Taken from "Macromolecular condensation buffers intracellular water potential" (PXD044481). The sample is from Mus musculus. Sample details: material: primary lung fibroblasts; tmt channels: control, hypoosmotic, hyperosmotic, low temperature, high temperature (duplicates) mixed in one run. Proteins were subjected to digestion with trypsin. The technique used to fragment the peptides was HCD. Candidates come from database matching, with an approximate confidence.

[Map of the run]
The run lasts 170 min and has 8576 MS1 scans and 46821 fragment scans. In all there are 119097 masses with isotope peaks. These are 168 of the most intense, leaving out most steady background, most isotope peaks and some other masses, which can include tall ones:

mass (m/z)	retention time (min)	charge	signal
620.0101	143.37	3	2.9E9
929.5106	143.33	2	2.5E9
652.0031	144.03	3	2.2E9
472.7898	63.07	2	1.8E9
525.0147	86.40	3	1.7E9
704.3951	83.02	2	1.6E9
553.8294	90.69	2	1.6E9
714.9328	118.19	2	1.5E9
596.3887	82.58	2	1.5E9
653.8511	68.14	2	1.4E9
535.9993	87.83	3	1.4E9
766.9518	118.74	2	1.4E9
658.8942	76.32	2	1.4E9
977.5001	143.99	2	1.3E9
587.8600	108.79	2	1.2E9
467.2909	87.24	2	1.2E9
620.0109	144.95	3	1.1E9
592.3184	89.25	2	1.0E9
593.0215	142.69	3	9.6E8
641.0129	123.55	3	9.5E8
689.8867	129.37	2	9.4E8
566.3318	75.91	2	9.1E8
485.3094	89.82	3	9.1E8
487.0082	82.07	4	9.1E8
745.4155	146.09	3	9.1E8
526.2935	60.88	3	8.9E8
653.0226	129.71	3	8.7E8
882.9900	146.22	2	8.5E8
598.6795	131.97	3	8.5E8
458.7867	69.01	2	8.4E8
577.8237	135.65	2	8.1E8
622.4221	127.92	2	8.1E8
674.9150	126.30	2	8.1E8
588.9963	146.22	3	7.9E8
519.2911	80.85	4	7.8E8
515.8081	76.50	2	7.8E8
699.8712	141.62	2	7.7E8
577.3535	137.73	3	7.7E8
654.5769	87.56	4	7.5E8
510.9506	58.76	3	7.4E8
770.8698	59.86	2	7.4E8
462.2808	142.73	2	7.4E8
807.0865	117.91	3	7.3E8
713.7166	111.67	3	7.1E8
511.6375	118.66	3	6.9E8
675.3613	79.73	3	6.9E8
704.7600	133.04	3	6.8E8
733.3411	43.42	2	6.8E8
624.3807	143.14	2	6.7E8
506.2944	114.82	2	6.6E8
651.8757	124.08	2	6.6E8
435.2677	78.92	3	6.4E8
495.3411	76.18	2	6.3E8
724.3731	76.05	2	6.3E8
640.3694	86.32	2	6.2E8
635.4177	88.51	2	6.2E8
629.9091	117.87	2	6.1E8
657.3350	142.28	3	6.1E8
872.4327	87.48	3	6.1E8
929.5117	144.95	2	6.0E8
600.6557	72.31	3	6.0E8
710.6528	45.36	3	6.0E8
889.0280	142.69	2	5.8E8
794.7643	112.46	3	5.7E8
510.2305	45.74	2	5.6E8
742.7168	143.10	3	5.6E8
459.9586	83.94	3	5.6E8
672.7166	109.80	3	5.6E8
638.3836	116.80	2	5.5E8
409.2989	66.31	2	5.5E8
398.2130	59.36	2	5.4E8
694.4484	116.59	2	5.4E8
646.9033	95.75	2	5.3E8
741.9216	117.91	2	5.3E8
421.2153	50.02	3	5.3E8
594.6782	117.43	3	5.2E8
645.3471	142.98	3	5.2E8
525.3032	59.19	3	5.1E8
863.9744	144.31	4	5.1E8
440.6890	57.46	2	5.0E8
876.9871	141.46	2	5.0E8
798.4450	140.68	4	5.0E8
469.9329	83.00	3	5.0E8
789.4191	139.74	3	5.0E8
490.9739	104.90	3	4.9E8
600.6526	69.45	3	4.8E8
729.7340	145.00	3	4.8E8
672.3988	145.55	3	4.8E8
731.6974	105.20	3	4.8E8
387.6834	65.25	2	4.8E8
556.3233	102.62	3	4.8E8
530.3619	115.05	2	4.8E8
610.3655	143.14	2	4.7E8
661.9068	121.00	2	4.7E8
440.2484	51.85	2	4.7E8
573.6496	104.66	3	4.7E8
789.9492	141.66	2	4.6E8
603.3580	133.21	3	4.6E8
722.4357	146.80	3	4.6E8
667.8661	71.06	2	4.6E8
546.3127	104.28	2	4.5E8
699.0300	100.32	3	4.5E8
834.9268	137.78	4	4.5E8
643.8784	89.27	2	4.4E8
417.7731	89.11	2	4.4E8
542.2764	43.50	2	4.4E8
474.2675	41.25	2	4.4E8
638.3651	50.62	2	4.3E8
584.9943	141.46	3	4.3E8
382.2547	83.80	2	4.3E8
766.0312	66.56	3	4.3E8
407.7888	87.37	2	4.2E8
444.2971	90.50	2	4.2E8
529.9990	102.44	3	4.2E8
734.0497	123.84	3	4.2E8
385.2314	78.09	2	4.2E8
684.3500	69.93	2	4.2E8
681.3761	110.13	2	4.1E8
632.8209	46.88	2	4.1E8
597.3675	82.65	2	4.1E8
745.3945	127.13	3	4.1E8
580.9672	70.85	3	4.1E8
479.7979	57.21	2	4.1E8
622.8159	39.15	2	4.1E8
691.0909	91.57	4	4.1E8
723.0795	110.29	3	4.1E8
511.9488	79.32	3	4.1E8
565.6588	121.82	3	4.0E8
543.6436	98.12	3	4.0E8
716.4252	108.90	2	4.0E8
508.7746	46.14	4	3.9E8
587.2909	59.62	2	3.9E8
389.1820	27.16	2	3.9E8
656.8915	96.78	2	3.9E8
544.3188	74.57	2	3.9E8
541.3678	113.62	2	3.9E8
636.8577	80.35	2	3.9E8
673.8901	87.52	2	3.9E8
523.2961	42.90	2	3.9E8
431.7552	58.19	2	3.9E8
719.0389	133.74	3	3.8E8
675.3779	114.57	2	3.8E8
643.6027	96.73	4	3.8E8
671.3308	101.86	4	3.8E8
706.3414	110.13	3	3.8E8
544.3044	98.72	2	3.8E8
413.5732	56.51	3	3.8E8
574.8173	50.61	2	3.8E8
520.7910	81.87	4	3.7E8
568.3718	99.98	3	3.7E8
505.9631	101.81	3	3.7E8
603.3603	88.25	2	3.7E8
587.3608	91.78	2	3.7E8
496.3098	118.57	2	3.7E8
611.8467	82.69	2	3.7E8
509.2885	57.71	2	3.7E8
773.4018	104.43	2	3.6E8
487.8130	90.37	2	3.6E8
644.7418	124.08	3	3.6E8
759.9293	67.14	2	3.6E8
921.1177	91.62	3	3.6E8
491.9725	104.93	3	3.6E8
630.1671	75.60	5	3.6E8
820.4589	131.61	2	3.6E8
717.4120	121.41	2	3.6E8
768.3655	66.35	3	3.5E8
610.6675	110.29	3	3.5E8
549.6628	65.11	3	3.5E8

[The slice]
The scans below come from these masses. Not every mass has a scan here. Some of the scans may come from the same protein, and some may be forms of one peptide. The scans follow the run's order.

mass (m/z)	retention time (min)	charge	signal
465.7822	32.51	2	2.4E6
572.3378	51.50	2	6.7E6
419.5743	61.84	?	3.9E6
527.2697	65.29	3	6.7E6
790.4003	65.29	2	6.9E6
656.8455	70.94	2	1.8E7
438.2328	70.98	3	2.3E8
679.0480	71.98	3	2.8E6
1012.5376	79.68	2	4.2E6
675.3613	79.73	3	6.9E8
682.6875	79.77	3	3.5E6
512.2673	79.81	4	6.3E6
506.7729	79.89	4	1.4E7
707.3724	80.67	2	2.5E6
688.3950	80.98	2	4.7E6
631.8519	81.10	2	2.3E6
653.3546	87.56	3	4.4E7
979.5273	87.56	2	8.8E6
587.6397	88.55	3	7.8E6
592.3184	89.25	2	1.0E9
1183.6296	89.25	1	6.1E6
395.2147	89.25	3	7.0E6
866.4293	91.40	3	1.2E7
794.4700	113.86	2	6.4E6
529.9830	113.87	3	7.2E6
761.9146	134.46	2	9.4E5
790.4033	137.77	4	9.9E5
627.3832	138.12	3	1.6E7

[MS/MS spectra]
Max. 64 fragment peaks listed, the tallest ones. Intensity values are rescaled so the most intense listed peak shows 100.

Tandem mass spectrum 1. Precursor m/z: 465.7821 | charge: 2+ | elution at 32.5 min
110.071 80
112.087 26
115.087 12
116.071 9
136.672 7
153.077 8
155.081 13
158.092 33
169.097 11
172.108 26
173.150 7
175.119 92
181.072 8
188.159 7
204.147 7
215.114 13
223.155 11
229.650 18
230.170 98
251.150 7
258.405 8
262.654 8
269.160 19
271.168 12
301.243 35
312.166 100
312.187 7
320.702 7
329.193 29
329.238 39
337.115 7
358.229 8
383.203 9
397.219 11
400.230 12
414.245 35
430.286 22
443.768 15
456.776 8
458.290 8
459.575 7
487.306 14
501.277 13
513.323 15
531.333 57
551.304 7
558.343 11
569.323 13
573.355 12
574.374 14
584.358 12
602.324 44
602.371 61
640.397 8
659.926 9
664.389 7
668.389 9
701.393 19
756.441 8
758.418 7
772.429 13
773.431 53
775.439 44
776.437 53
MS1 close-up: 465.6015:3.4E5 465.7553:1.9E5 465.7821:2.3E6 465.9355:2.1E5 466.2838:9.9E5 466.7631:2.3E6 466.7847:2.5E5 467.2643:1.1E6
Annotated peaks: immonium R-NH3 112.09, internal PG 155.08, y1-NH3 158.09, internal AP 169.10, y1 175.12, y2-NH3 215.11, tag ion 230.17, a1 301.24, y3-NH3 312.17, y3 329.19, b1 329.24, y4-NH3 383.20, y4 400.23, b2 430.29, precursor-H2O 2+ 456.78, y5 501.28, b3-H2O 513.32, b3 531.33, a4 574.37, b4-H2O 584.36, y6 602.32, b4 602.37, b6 756.44
Putative peptide: (tmt)-VTTAPGR
Certainty: 0.98
Source protein: High mobility group protein HMG-I/HMG-Y (Hmga1, P17095)

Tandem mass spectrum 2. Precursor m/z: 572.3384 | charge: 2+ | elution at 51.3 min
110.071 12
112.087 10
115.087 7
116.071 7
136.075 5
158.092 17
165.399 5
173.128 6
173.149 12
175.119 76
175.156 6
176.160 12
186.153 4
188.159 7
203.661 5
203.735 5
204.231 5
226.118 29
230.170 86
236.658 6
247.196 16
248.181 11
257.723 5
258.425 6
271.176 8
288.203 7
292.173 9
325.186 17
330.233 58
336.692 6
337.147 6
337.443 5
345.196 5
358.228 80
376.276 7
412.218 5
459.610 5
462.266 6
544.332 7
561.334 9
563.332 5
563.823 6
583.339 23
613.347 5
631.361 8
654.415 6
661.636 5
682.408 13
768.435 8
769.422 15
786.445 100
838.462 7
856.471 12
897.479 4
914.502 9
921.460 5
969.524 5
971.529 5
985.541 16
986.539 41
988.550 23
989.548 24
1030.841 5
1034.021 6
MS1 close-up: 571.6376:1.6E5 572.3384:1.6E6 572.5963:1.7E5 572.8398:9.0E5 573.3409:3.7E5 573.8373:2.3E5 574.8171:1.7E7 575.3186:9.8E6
Annotated peaks: immonium R-NH3 112.09, y1-NH3 158.09, y1 175.12, internal PQ 226.12, tag ion 230.17, y2-NH3 271.18, y2 288.20, internal PQV 325.19, a1 330.23, y6 2+ 345.20, b1 358.23, internal PQVS 412.22, y4 462.27, y5 561.33, precursor-H2O 2+ 563.33, precursor-NH3 2+ 563.82, b3 583.34, a4 654.42, b4 682.41, y7-H2O 768.44, y7-NH3 769.42, y7 786.45, b6-H2O 838.46, b6 856.47
Putative peptide: (tmt)-QPQVSSLR
Certainty: 0.99
Source protein: Nesprin-2 (Syne2, Q6ZWQ0)

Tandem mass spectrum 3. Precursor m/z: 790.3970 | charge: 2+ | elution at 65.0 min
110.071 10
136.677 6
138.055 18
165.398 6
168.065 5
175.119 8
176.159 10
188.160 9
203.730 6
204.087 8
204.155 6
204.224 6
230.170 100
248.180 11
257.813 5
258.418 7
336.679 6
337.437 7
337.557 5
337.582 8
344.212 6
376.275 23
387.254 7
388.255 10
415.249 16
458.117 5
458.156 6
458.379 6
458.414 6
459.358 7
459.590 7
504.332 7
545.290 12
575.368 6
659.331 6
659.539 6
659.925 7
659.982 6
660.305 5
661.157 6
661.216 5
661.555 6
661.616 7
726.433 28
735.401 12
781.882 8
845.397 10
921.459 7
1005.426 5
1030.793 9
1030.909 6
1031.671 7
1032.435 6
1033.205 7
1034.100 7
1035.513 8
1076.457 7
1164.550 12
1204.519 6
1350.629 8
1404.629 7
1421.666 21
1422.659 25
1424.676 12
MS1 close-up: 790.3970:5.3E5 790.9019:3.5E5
Annotated peaks: tag ion 230.17, y1 376.28, a1 388.26, y2 504.33, b2 545.29, y3 575.37, b3 659.33, y4 735.40, precursor-NH3 2+ 781.88, b5 845.40, y6 921.46, b6 1005.43, y7 1035.51, b7 1076.46, y8 1164.55, b8 1204.52
Putative peptide: (tmt)-WENGEC(cam)AQK(tmt)
Certainty: 0.99
Source protein: Beta-lactoglobulin (LGB, P02754, Bos taurus), a common contaminant

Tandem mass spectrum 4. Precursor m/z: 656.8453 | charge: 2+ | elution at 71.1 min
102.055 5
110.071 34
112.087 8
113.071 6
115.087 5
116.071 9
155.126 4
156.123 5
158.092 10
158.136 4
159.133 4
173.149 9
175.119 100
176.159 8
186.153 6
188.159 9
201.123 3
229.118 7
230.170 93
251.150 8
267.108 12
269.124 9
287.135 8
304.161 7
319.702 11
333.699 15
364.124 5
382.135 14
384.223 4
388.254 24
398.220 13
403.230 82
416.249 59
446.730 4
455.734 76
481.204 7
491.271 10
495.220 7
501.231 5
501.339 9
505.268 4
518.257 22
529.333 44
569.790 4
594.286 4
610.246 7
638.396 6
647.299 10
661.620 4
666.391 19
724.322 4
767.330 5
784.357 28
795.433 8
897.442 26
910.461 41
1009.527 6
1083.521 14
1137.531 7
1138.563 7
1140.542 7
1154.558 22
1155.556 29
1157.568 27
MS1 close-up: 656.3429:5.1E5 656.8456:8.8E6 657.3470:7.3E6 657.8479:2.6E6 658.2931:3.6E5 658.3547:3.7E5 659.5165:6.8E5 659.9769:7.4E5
Annotated peaks: immonium E 102.06, immonium H 110.07, immonium R-NH3 112.09, y1-NH3 158.09, y1 175.12, internal VE-CO 201.12, internal VE 229.12, tag ion 230.17, internal IH 251.15, internal HE 267.11, y2-NH3 287.14, y2 304.16, internal HED-H2O 364.12, internal HED 382.14, a1 388.25, b4 2+ 398.22, y3 403.23, b1 416.25, b5-H2O 2+ 446.73, b5 2+ 455.73, internal HEDV 481.20, internal IHED 495.22, y4-NH3 501.23, a2 501.34, b6 2+ 505.27, y4 518.26, b2 529.33, b7 2+ 569.79, a3 638.40, y5 647.30, b3 666.39, y6-NH3 767.33, y6 784.36, b4 795.43, y7 897.44, b5 910.46, b6 1009.53, b7 1138.56
Putative peptide: (tmt)-WIHEDVER
Certainty: 0.99
Source protein: Calumenin (Calu, O35887)

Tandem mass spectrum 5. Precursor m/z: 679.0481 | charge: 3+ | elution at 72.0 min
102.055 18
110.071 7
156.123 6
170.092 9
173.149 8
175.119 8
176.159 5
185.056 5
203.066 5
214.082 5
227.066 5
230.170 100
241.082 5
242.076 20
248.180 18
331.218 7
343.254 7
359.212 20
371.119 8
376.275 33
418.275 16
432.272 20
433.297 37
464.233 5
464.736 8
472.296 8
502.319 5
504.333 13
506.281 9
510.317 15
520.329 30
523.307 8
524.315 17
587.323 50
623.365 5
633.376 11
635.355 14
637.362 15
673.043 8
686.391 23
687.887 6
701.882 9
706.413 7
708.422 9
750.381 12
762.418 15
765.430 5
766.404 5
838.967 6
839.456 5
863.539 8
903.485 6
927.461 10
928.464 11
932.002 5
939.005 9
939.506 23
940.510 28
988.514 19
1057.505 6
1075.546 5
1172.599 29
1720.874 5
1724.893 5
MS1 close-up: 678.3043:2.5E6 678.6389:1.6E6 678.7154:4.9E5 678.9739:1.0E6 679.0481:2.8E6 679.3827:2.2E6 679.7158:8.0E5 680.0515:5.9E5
Annotated peaks: immonium E 102.06, tag ion 230.17, a1 331.22, b1 359.21, y1 376.28, b3 2+ 432.27, y2 504.33, b2 506.28, b5 2+ 524.32, y3 633.38, b7 2+ 637.36, precursor-H2O 3+ 673.04, b8 2+ 701.88, y4 762.42, y9 2+ 765.43, b9 2+ 766.40, y10 2+ 838.97, b3 863.54, y6 988.51, y7 1075.55, y8 1172.60
Putative peptide: (tmt)-EFK(tmt)PSPEEEQK(tmt)
Certainty: 0.99
Source protein: Tripartite motif-containing 12C (Trim12c, D3Z3L3)

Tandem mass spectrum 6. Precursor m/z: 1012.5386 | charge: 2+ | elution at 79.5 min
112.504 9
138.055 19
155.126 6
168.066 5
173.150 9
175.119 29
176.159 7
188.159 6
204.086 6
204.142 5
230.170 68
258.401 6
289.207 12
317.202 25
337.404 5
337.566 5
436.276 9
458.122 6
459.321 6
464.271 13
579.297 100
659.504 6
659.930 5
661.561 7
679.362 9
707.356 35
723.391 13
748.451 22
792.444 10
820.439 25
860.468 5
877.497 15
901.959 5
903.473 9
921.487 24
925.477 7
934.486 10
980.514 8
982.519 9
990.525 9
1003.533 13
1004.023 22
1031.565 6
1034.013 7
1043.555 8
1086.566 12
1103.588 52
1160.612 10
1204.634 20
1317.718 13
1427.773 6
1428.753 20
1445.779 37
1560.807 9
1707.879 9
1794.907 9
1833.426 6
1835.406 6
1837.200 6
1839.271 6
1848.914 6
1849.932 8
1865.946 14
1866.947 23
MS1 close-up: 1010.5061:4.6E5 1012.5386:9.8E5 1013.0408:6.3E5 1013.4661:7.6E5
Annotated peaks: y1 175.12, tag ion 230.17, a1 289.21, b1 317.20, a2 436.28, b2 464.27, b3 579.30, a4 679.36, b4 707.36, y10 2+ 723.39, y4 748.45, a5 792.44, b5 820.44, y5-NH3 860.47, y5 877.50, b6-H2O 903.47, b6 921.49, b12 2+ 925.48, precursor-H2O 2+ 1003.53, precursor-NH3 2+ 1004.02, y7-NH3 1086.57, y7 1103.59, y8 1204.63, y9 1317.72, y10-H2O 1427.77, y10-NH3 1428.75, y10 1445.78, y11 1560.81, y12 1707.88
Putative peptide: (tmt)-SFDQLTPEESK(tmt)ER
Certainty: 0.99
Source protein: Calumenin (Calu, O35887)

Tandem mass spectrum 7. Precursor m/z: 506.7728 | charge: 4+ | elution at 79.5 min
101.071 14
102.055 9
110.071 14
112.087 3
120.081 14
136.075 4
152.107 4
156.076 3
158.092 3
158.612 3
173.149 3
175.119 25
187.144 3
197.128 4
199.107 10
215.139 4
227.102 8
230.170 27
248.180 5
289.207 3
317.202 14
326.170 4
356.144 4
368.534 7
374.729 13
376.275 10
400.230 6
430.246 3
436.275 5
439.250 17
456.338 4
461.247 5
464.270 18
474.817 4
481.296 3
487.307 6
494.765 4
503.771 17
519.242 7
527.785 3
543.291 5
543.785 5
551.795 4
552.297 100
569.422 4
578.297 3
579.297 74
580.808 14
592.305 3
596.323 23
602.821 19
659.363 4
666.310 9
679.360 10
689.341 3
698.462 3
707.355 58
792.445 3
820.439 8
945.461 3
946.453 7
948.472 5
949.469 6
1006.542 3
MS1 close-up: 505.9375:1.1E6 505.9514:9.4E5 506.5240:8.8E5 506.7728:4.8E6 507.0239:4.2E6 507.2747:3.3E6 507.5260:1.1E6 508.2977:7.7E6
The same neutral mass as scan 6, at another charge and at about the same time. Recurring here: that scan's b1, b2, b3, b4, b5 and y1.
Annotated peaks: immonium Q 101.07, immonium E 102.06, immonium R-NH3 112.09, immonium F 120.08, y1-NH3 158.09, y1 175.12, internal LT-CO 187.14, internal LT-H2O 197.13, internal TP 199.11, internal LT 215.14, internal PE 227.10, tag ion 230.17, a1 289.21, b1 317.20, internal PEE 356.14, y7 3+ 368.53, y4 2+ 374.73, y5-H2O 2+ 430.25, a2 436.28, y5 2+ 439.25, b2 464.27, internal K(tmt)E 487.31, y6-H2O 2+ 494.77, y6 2+ 503.77, y7-H2O 2+ 543.29, y7-NH3 2+ 543.79, y7 2+ 552.30, b3 579.30, y8 2+ 602.82, y9 2+ 659.36, a4 679.36, b4-H2O 689.34, b4 707.36, a5 792.45, b5 820.44, y6 1006.54
Putative peptide: (tmt)-SFDQLTPEESK(tmt)ER
Certainty: 0.99
Source protein: Calumenin (Calu, O35887)

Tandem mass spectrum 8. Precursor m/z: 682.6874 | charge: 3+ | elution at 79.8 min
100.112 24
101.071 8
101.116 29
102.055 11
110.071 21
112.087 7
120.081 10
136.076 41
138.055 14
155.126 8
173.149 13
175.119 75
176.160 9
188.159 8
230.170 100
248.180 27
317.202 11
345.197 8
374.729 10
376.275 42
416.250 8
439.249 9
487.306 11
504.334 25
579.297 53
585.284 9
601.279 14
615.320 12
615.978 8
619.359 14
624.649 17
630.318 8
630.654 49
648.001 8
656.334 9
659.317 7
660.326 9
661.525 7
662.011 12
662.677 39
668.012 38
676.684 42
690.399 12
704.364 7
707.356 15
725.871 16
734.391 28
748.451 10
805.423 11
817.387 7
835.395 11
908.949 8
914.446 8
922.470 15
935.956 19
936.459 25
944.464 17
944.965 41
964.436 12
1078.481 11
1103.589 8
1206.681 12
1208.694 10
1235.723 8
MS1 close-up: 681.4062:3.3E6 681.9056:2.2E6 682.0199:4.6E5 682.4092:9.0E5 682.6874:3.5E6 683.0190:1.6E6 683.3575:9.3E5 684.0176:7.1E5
Against scan 6, this peptide measures about 21.98 Da heavier. The peaks in common include scan 6's b1, b3, b4, y1 and y4.
Annotated peaks: immonium Q 101.07, immonium E 102.06, immonium R-NH3 112.09, immonium F 120.08, y1 175.12, tag ion 230.17, b1 317.20, y4 2+ 374.73, y5 2+ 439.25, b3 579.30, precursor-H2O 3+ 676.68, b4 707.36, y10-NH3 2+ 725.87, y4 748.45
Putative peptide: (tmt)-SFDQLTPEESK(tmt)ER, carrying a sodium ion in place of a proton (+21.982 Da) at an undetermined site
Certainty: 0.90
Source protein: Calumenin (Calu, O35887)

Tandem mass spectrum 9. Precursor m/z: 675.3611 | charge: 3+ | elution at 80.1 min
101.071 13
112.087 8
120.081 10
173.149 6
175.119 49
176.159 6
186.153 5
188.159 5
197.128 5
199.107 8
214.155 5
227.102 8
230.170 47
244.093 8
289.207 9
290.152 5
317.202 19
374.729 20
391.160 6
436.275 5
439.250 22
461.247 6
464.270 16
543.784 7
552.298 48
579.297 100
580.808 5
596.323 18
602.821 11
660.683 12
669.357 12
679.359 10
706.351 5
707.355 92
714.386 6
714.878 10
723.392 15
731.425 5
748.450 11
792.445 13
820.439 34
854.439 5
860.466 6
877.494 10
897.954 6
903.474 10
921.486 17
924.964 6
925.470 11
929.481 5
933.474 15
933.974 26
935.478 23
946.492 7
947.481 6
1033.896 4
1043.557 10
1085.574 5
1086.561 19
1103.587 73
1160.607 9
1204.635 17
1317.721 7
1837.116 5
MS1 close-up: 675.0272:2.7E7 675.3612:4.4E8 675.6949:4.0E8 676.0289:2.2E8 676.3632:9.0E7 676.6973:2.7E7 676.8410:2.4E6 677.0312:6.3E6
Same neutral mass as scan 7, in a different charge state. The peaks in common include that scan's b3, b4, b5, y1, y4 2+, y5 2+, y7 2+ and y8 2+.
Annotated peaks: immonium Q 101.07, immonium R-NH3 112.09, immonium F 120.08, y1 175.12, internal TP 199.11, internal PE 227.10, tag ion 230.17, internal DQ 244.09, a1 289.21, b1 317.20, y4 2+ 374.73, internal FDQ 391.16, a2 436.28, y5 2+ 439.25, b2 464.27, y7-NH3 2+ 543.78, y7 2+ 552.30, b3 579.30, y8 2+ 602.82, precursor-H2O 3+ 669.36, a4 679.36, b4 707.36, y10-H2O 2+ 714.39, y10-NH3 2+ 714.88, y10 2+ 723.39, y4-NH3 731.43, y4 748.45, a5 792.45, b5 820.44, y12 2+ 854.44, y5-NH3 860.47, y5 877.49, b6-H2O 903.47, b6 921.49, internal PEESK(tmt)E 929.48, y7-H2O 1085.57, y7-NH3 1086.56, y7 1103.59, y8 1204.64, y9 1317.72
Putative peptide: (tmt)-SFDQLTPEESK(tmt)ER
Certainty: 0.99
Source protein: Calumenin (Calu, O35887)

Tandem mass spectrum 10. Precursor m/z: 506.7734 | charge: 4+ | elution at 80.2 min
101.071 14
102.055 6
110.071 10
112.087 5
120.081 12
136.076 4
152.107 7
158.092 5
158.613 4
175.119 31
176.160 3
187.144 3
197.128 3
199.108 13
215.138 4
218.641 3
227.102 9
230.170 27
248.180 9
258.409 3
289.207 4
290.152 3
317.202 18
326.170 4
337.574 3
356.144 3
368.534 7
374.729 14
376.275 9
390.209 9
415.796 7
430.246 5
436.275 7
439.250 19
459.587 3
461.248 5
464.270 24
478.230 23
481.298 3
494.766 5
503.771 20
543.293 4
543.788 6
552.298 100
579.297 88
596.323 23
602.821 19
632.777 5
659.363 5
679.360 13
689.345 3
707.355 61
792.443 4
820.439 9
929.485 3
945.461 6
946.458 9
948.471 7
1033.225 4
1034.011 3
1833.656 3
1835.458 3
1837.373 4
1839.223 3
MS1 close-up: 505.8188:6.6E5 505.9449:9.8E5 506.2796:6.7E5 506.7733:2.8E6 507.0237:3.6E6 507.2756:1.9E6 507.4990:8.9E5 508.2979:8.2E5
Same neutral mass as scan 6, in a different charge state. Recurring here: scan 6's b1, b2, b3, b4, b5 and y1.
Annotated peaks: immonium Q 101.07, immonium E 102.06, immonium R-NH3 112.09, immonium F 120.08, y1-NH3 158.09, y1 175.12, internal LT-CO 187.14, internal LT-H2O 197.13, internal TP 199.11, internal LT 215.14, internal PE 227.10, tag ion 230.17, a1 289.21, b1 317.20, internal PEE 356.14, y7 3+ 368.53, y4 2+ 374.73, y5-H2O 2+ 430.25, a2 436.28, y5 2+ 439.25, b2 464.27, y6-H2O 2+ 494.77, y6 2+ 503.77, y7-H2O 2+ 543.29, y7-NH3 2+ 543.79, y7 2+ 552.30, b3 579.30, y8 2+ 602.82, y9 2+ 659.36, a4 679.36, b4-H2O 689.35, b4 707.36, a5 792.44, b5 820.44
Putative peptide: (tmt)-SFDQLTPEESK(tmt)ER
Certainty: 0.99
Source protein: Calumenin (Calu, O35887)

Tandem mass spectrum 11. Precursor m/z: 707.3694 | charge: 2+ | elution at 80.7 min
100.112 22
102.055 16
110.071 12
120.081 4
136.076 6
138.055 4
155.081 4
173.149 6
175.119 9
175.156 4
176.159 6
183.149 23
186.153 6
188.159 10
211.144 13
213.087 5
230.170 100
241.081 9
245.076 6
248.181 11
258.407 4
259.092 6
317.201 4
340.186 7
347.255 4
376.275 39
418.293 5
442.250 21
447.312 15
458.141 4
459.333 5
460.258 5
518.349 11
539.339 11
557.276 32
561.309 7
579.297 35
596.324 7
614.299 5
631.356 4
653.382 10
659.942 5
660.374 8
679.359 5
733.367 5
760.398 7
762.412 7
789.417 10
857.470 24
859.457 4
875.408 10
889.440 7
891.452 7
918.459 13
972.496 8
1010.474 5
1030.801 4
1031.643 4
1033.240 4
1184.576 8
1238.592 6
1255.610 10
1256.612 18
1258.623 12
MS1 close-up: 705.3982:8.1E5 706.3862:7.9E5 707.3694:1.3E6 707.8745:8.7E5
Annotated peaks: immonium F 120.08, immonium Y 136.08, tag ion 230.17, y1 376.28, b2 442.25, y2 539.34, b3 557.28, b4 614.30, y3 653.38, y5 857.47, b6 875.41, y6 972.50
Putative peptide: (tmt)-PDDGFNYK(tmt)
Certainty: 0.90
Source protein: Calumenin (Calu, O35887)

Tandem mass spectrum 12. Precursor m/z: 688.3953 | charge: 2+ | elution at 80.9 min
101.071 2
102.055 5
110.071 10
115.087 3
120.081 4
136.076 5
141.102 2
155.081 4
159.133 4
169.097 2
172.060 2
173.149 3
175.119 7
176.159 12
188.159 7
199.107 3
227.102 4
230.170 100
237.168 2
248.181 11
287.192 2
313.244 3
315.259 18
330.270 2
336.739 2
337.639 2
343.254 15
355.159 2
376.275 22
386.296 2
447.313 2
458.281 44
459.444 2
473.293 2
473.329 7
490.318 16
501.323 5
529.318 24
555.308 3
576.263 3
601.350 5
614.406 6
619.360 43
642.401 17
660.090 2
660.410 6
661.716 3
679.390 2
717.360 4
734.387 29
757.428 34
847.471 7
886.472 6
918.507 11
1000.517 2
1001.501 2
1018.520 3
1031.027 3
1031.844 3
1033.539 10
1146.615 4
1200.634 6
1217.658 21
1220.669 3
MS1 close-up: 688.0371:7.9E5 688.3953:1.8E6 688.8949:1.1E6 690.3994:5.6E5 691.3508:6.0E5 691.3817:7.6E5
Annotated peaks: immonium E 102.06, tag ion 230.17, a1 315.26, b1 343.25, y1 376.28, b2 458.28, y2-NH3 473.29, y2 490.32, a3 501.32, b3 529.32, y3-H2O 601.35, a4 614.41, y3 619.36, b4 642.40, precursor-H2O 2+ 679.39, y4-NH3 717.36, y4 734.39, b5 757.43, y5 847.47, b6 886.47, y6 918.51, b7 1000.52, y7 1033.54
Putative peptide: (tmt)-IDALN(deam)ENK(tmt)
Certainty: 0.99
Source protein: Beta-lactoglobulin (LGB, P02754, Bos taurus), a common contaminant

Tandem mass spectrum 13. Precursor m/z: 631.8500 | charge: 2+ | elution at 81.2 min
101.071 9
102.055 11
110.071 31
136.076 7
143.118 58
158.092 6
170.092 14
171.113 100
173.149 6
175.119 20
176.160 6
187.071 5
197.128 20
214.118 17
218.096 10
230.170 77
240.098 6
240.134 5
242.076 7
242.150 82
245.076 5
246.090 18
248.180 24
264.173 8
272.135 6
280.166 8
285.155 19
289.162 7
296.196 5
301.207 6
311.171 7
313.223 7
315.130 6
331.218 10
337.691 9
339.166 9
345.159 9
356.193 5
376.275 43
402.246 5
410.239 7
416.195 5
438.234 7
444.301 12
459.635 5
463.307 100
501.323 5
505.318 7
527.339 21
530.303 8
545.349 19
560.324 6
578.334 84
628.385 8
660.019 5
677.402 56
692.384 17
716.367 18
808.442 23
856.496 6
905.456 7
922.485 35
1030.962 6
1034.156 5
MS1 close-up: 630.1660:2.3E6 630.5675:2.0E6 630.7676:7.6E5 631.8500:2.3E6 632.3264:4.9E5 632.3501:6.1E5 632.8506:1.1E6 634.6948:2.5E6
Annotated peaks: a2 143.12, b2 171.11, internal VN 214.12, internal NM-CO 218.10, tag ion 230.17, b3 242.15, internal NM 246.09, internal AVN 285.16, internal VNM 345.16, y1 376.28, internal AVNM 416.20, b5-NH3 438.23, y2 463.31, y3-H2O 560.32, y3 578.33, y4 677.40, y5 808.44, y6-NH3 905.46, y6 922.49
Putative peptide: GLAVNMVDSK(tmt)
Certainty: 0.99
Source protein: ATP-dependent RNA helicase DDX19A (Ddx19a, Q61655)

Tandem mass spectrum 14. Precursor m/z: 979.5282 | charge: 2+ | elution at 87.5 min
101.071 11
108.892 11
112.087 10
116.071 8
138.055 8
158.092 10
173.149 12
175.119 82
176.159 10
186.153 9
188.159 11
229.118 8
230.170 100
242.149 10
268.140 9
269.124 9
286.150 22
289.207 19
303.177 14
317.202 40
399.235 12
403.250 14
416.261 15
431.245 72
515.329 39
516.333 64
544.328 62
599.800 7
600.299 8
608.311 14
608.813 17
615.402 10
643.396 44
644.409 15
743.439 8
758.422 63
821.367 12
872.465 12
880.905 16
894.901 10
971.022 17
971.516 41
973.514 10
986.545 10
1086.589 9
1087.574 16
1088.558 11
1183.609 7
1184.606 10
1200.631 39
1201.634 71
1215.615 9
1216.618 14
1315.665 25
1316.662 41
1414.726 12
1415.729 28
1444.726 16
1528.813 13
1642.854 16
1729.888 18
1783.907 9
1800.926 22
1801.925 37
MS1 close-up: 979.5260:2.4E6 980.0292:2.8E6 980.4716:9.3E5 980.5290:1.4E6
Annotated peaks: immonium Q 101.07, immonium R-NH3 112.09, y1-NH3 158.09, y1 175.12, internal VE 229.12, tag ion 230.17, internal LQ 242.15, y2-NH3 286.15, a1 289.21, y2 303.18, b1 317.20, y3-NH3 399.24, a2 403.25, y3 416.26, b2 431.25, y4 515.33, a3 516.33, b3 544.33, a4 615.40, b4 643.40, y6 743.44, b5 758.42, b6 872.47, precursor-NH3 2+ 971.02, b7 973.51, y9 1086.59, y10-NH3 1183.61, y10-NH3 13C 1184.61, y10 1200.63, b9 1215.62, y11 1315.67, y12 1414.73
Putative peptide: (tmt)-SNLVDNTNQVEVLQR
Certainty: 0.99
Source protein: ATP-dependent RNA helicase DDX19A (Ddx19a, Q61655)

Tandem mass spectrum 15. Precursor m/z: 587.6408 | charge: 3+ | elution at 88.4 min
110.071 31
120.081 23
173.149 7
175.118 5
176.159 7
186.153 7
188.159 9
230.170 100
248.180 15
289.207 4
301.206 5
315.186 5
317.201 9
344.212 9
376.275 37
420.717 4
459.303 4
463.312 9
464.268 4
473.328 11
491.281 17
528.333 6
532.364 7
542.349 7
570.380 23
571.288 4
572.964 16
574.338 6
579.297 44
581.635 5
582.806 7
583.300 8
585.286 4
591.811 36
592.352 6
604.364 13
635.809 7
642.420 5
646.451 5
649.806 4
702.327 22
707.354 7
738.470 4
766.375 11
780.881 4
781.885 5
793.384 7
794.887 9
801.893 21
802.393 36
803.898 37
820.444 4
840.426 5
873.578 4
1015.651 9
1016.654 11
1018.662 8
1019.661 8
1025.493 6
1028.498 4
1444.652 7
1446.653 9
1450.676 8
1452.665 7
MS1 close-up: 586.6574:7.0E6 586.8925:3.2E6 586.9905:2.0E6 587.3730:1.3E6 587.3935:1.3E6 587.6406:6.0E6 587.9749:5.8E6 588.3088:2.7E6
Against scan 8, the neutral mass is about 285.14 Da lighter. Shared peaks include that scan's b1, b3 and b4. Shifted by that mass: that scan's y4 to 463.31 (y2 here).
Annotated peaks: immonium F 120.08, tag ion 230.17, a1 289.21, b1 317.20, y1 376.28, y5 2+ 420.72, y2 463.31, b2 464.27, y3-H2O 574.34, b3 579.30, precursor-H2O 3+ 581.64, y8-H2O 2+ 582.81, y8-NH3 2+ 583.30, y8 2+ 591.81, y3 592.35, b4 707.35, b5 820.44, y5 840.43
Putative peptide: (tmt)-SFDQLTPEESK(tmt) with a sodium ion in place of a proton (+21.982 Da) (unlocalised)
Certainty: 0.90
Source protein: Calumenin (Calu, O35887)

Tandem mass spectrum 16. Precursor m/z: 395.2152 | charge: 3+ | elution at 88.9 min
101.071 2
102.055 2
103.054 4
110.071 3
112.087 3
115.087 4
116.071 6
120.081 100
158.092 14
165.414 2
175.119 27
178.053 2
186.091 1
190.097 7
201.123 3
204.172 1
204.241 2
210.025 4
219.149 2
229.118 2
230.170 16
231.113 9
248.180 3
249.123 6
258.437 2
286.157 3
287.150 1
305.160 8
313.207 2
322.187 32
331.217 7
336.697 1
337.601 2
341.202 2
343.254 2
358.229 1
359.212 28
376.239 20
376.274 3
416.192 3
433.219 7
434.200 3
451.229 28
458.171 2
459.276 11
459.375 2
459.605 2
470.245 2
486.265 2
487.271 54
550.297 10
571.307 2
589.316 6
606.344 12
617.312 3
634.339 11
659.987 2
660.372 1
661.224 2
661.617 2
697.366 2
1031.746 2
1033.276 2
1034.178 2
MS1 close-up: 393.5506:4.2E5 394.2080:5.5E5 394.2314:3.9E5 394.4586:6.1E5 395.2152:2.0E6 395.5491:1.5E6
Annotated peaks: immonium Q 101.07, immonium E 102.06, immonium R-NH3 112.09, immonium F 120.08, y1-NH3 158.09, y1 175.12, internal VE-CO 201.12, internal VE 229.12, tag ion 230.17, y2-NH3 305.16, y2 322.19, a1 331.22, b1 359.21, y3-H2O 433.22, y3-NH3 434.20, y3 451.23, a2 459.28, b2-NH3 470.25, b2 487.27, y4 550.30, a3 606.34, b3-NH3 617.31, b3 634.34, y5 697.37
Putative peptide: (tmt)-EQFVEFR
Certainty: 0.99
Source protein: Calumenin (Calu, O35887)

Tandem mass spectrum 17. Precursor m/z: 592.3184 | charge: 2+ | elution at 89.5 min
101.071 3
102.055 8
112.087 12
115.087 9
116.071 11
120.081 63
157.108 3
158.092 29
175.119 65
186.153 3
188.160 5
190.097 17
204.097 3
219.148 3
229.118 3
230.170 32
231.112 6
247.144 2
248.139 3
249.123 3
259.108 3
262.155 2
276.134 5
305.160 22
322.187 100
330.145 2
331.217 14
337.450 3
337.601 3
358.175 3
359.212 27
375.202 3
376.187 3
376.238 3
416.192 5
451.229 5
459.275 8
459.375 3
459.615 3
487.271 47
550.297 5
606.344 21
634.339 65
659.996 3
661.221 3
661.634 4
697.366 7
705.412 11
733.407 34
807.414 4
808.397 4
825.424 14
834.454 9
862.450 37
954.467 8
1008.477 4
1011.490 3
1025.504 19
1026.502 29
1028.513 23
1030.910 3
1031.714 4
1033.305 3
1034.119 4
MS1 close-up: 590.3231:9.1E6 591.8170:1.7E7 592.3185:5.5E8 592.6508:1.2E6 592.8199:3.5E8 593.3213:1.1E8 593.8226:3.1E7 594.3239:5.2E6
Same neutral mass as scan 16, in a different charge state. The peaks in common include that scan's b1, b2, b3, y1, y2, y3, y4 and y5.
Annotated peaks: immonium Q 101.07, immonium E 102.06, immonium R-NH3 112.09, immonium F 120.08, y1-H2O 157.11, y1-NH3 158.09, y1 175.12, internal FV-CO 219.15, internal VE 229.12, tag ion 230.17, internal FV 247.14, internal QF-CO 248.14, internal QF 276.13, y2-NH3 305.16, y2 322.19, a1 331.22, internal FVE-H2O 358.18, b1 359.21, internal QFV 375.20, internal FVE 376.19, y3 451.23, a2 459.28, b2 487.27, y4 550.30, a3 606.34, b3 634.34, y5 697.37, a4 705.41, b4 733.41, y6-H2O 807.41, y6-NH3 808.40, y6 825.42, a5 834.45, b5 862.45
Putative peptide: (tmt)-EQFVEFR
Certainty: 0.99
Source protein: Calumenin (Calu, O35887)

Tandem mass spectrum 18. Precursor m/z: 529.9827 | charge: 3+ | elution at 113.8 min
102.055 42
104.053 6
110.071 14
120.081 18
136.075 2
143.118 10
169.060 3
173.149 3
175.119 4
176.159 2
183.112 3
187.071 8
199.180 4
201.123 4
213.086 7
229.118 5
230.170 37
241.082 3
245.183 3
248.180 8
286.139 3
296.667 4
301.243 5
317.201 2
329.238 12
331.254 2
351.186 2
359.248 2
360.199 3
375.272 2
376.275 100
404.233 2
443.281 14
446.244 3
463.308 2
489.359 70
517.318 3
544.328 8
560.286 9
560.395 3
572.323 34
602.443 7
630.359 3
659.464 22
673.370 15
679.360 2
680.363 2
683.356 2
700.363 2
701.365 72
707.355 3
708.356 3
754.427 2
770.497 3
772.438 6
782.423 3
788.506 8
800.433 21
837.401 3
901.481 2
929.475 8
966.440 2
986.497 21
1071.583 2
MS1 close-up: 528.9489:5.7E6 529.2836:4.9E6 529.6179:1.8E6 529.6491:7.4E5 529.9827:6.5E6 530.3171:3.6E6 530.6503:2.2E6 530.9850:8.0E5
Annotated peaks: immonium E 102.06, internal EG-H2O 169.06, internal EG 187.07, internal EV-CO 201.12, internal EV 229.12, tag ion 230.17, y2 2+ 245.18, internal VEG 286.14, a1 301.24, b1 329.24, y1-NH3 359.25, y1 376.28, b2 443.28, y2 489.36, a3 544.33, b3 572.32, y3 602.44, y9 2+ 630.36, y4 659.46, a4 673.37, b4-H2O 683.36, b4 701.37, y5-H2O 770.50, a5 772.44, b5-H2O 782.42, y5 788.51, b5 800.43, a6 901.48, b6 929.48, b7 986.50
Putative peptide: (tmt)-VNEEVEGLIK(tmt)
Certainty: 0.99
Source protein: Nesprin-2 (Syne2, Q6ZWQ0)

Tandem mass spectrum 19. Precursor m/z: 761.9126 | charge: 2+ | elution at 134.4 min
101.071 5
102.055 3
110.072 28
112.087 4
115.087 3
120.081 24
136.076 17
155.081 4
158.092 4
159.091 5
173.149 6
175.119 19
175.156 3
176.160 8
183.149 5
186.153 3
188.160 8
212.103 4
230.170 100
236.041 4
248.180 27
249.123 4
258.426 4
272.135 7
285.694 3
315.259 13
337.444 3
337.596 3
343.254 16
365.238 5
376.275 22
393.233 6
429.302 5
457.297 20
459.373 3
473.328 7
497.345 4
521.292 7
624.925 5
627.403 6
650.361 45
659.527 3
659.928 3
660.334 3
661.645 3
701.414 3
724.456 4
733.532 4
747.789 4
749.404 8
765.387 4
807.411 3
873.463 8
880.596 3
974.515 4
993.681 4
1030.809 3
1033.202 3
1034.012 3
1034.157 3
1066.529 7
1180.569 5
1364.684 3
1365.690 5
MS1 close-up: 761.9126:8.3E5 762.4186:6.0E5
Annotated peaks: immonium R-NH3 112.09, immonium F 120.08, y1-NH3 158.09, y1 175.12, tag ion 230.17, y2-NH3 272.14, a1 315.26, b1 343.25, a2 429.30, b2 457.30, y5 650.36, b4 701.41, y6 765.39, b6 873.46, b7 974.52, y9 1066.53, y10 1180.57
Putative peptide: (tmt)-LNPFGN(deam)TFLNR
Certainty: 0.99
Source protein: EH domain-containing protein 2 (Ehd2, Q8BH64)

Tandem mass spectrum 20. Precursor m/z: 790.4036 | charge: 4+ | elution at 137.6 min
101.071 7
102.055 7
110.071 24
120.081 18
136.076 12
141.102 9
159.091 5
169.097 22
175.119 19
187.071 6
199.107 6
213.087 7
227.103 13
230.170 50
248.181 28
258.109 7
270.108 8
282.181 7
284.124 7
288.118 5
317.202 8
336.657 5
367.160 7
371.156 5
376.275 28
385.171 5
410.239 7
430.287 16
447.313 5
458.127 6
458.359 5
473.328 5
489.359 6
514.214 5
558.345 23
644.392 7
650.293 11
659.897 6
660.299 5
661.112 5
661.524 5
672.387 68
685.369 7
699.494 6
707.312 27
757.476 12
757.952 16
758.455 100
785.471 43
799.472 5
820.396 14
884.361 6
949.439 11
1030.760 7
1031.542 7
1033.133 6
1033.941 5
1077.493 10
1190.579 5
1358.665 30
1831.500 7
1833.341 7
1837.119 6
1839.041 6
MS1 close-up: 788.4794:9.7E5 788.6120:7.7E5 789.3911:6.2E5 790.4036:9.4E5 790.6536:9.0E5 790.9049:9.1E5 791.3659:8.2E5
Annotated peaks: immonium Q 101.07, immonium E 102.06, y1 175.12, tag ion 230.17, internal EGT-H2O 270.11, internal IPA 282.18, internal PEG 284.12, internal EGT 288.12, b1 317.20, internal PEGT 385.17, internal PALQ 410.24, b2 430.29, internal PEGTE 514.21, b3 558.35, a4 644.39, y5 650.29, b4 672.39, y6 707.31, a5 757.48, b5 785.47, y7 820.40, y8 949.44, y9 1077.49, y10 1190.58, y12 1358.67
Putative peptide: (tmt)-SIQNIPEGTETGETIPALQEIGSMQER isolated at M+1
Certainty: 0.99
Source protein: Nesprin-2 (Syne2, Q6ZWQ0)

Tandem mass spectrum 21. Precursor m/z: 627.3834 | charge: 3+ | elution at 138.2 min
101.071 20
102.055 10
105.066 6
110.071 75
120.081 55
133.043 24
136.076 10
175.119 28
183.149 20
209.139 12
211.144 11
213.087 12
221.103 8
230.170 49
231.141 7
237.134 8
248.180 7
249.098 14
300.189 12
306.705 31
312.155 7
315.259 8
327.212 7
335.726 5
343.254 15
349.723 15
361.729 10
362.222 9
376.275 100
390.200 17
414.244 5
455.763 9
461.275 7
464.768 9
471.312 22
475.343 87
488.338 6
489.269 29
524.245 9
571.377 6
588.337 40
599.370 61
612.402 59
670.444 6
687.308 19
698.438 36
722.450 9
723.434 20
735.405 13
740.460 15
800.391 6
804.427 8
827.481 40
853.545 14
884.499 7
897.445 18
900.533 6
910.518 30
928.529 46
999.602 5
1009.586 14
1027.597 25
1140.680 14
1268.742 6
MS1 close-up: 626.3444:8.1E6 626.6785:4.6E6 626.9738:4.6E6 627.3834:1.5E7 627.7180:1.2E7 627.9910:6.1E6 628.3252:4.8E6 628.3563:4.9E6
Annotated peaks: immonium Q 101.07, immonium E 102.06, immonium H 110.07, internal HV-CO 209.14, tag ion 230.17, internal HV 237.13, y3 2+ 306.71, a1 315.26, b1 343.25, y4-NH3 2+ 362.22, y1 376.28, b2 471.31, y2 475.34, a3 571.38, b3 599.37, y3 612.40, a4 670.44, b4 698.44, y4-H2O 722.45, y4-NH3 723.43, y4 740.46, b5 827.48, y5 853.55, a6 900.53, b6-H2O 910.52, b6 928.53, a7 999.60, b7-H2O 1009.59, b7 1027.60, b8 1140.68, b9 1268.74
Putative peptide: (tmt)-IQQVETVLQHVK(tmt)
Certainty: 0.99
Source protein: Nesprin-2 (Syne2, Q6ZWQ0)

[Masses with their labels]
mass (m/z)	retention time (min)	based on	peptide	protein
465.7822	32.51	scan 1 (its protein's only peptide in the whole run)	(tmt)-VTTAPGR	Hmga1 (rests on one peptide)
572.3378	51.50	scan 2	(tmt)-QPQVSSLR	Syne2
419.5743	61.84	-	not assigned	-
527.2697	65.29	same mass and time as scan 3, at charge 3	(tmt)-WENGEC(cam)AQK(tmt)	LGB of Bos taurus, a contaminant
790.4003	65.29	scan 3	(tmt)-WENGEC(cam)AQK(tmt)	LGB of Bos taurus, a contaminant
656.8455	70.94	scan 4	(tmt)-WIHEDVER	Calu
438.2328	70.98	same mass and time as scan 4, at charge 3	(tmt)-WIHEDVER	Calu
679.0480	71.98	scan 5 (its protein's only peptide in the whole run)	(tmt)-EFK(tmt)PSPEEEQK(tmt)	Trim12c (rests on one peptide)
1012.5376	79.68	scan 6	(tmt)-SFDQLTPEESK(tmt)ER	Calu
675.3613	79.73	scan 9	(tmt)-SFDQLTPEESK(tmt)ER	Calu
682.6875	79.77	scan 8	(tmt)-SFDQLTPEESK(tmt)ER + a sodium ion in place of a proton (+21.982 Da) (site open)	Calu
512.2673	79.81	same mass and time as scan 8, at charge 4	(tmt)-SFDQLTPEESK(tmt)ER, carrying a sodium ion in place of a proton (+21.982 Da) at an undetermined site	Calu
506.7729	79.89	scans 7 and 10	(tmt)-SFDQLTPEESK(tmt)ER	Calu
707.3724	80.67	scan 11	(tmt)-PDDGFNYK(tmt)	Calu
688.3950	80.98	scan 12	(tmt)-IDALN(deam)ENK(tmt)	LGB of Bos taurus, a contaminant
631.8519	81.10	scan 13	GLAVNMVDSK(tmt)	Ddx19a
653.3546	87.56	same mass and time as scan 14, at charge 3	(tmt)-SNLVDNTNQVEVLQR	Ddx19a
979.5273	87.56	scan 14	(tmt)-SNLVDNTNQVEVLQR	Ddx19a
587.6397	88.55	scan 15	(tmt)-SFDQLTPEESK(tmt) with a sodium ion in place of a proton (+21.982 Da) (unlocalised)	Calu
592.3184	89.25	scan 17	(tmt)-EQFVEFR	Calu
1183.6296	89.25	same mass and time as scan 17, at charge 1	(tmt)-EQFVEFR	Calu
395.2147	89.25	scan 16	(tmt)-EQFVEFR	Calu
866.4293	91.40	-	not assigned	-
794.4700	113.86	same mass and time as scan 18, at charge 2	(tmt)-VNEEVEGLIK(tmt)	Syne2
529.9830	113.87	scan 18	(tmt)-VNEEVEGLIK(tmt)	Syne2
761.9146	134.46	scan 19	(tmt)-LNPFGN(deam)TFLNR	Ehd2
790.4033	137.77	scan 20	(tmt)-SIQNIPEGTETGETIPALQEIGSMQER isolated at M+1	Syne2
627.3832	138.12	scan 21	(tmt)-IQQVETVLQHVK(tmt)	Syne2

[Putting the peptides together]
- Scans 2, 18, 20 and 21: 4 peptides of Nesprin-2 (Syne2, Q6ZWQ0). These scans cover residues 727-736, 1881-1892, 3527-3553 and 6702-6709 of its 6874 residues.
- Scans 3 and 12: 2 peptides of Beta-lactoglobulin (LGB, P02754, Bos taurus), a common contaminant. These scans cover residues 77-85 and 100-107 of its 178 residues.
- Scans 4, 6, 7, 8, 9, 10, 11, 15, 16 and 17: 5 peptides of Calumenin (Calu, O35887). These scans cover residues 60-72, 104-111, 143-150 and 235-241 of its 315 residues.
- Scans 13 and 14: 2 peptides of ATP-dependent RNA helicase DDX19A (Ddx19a, Q61655). These scans cover residues 67-81 and 436-445 of its 478 residues.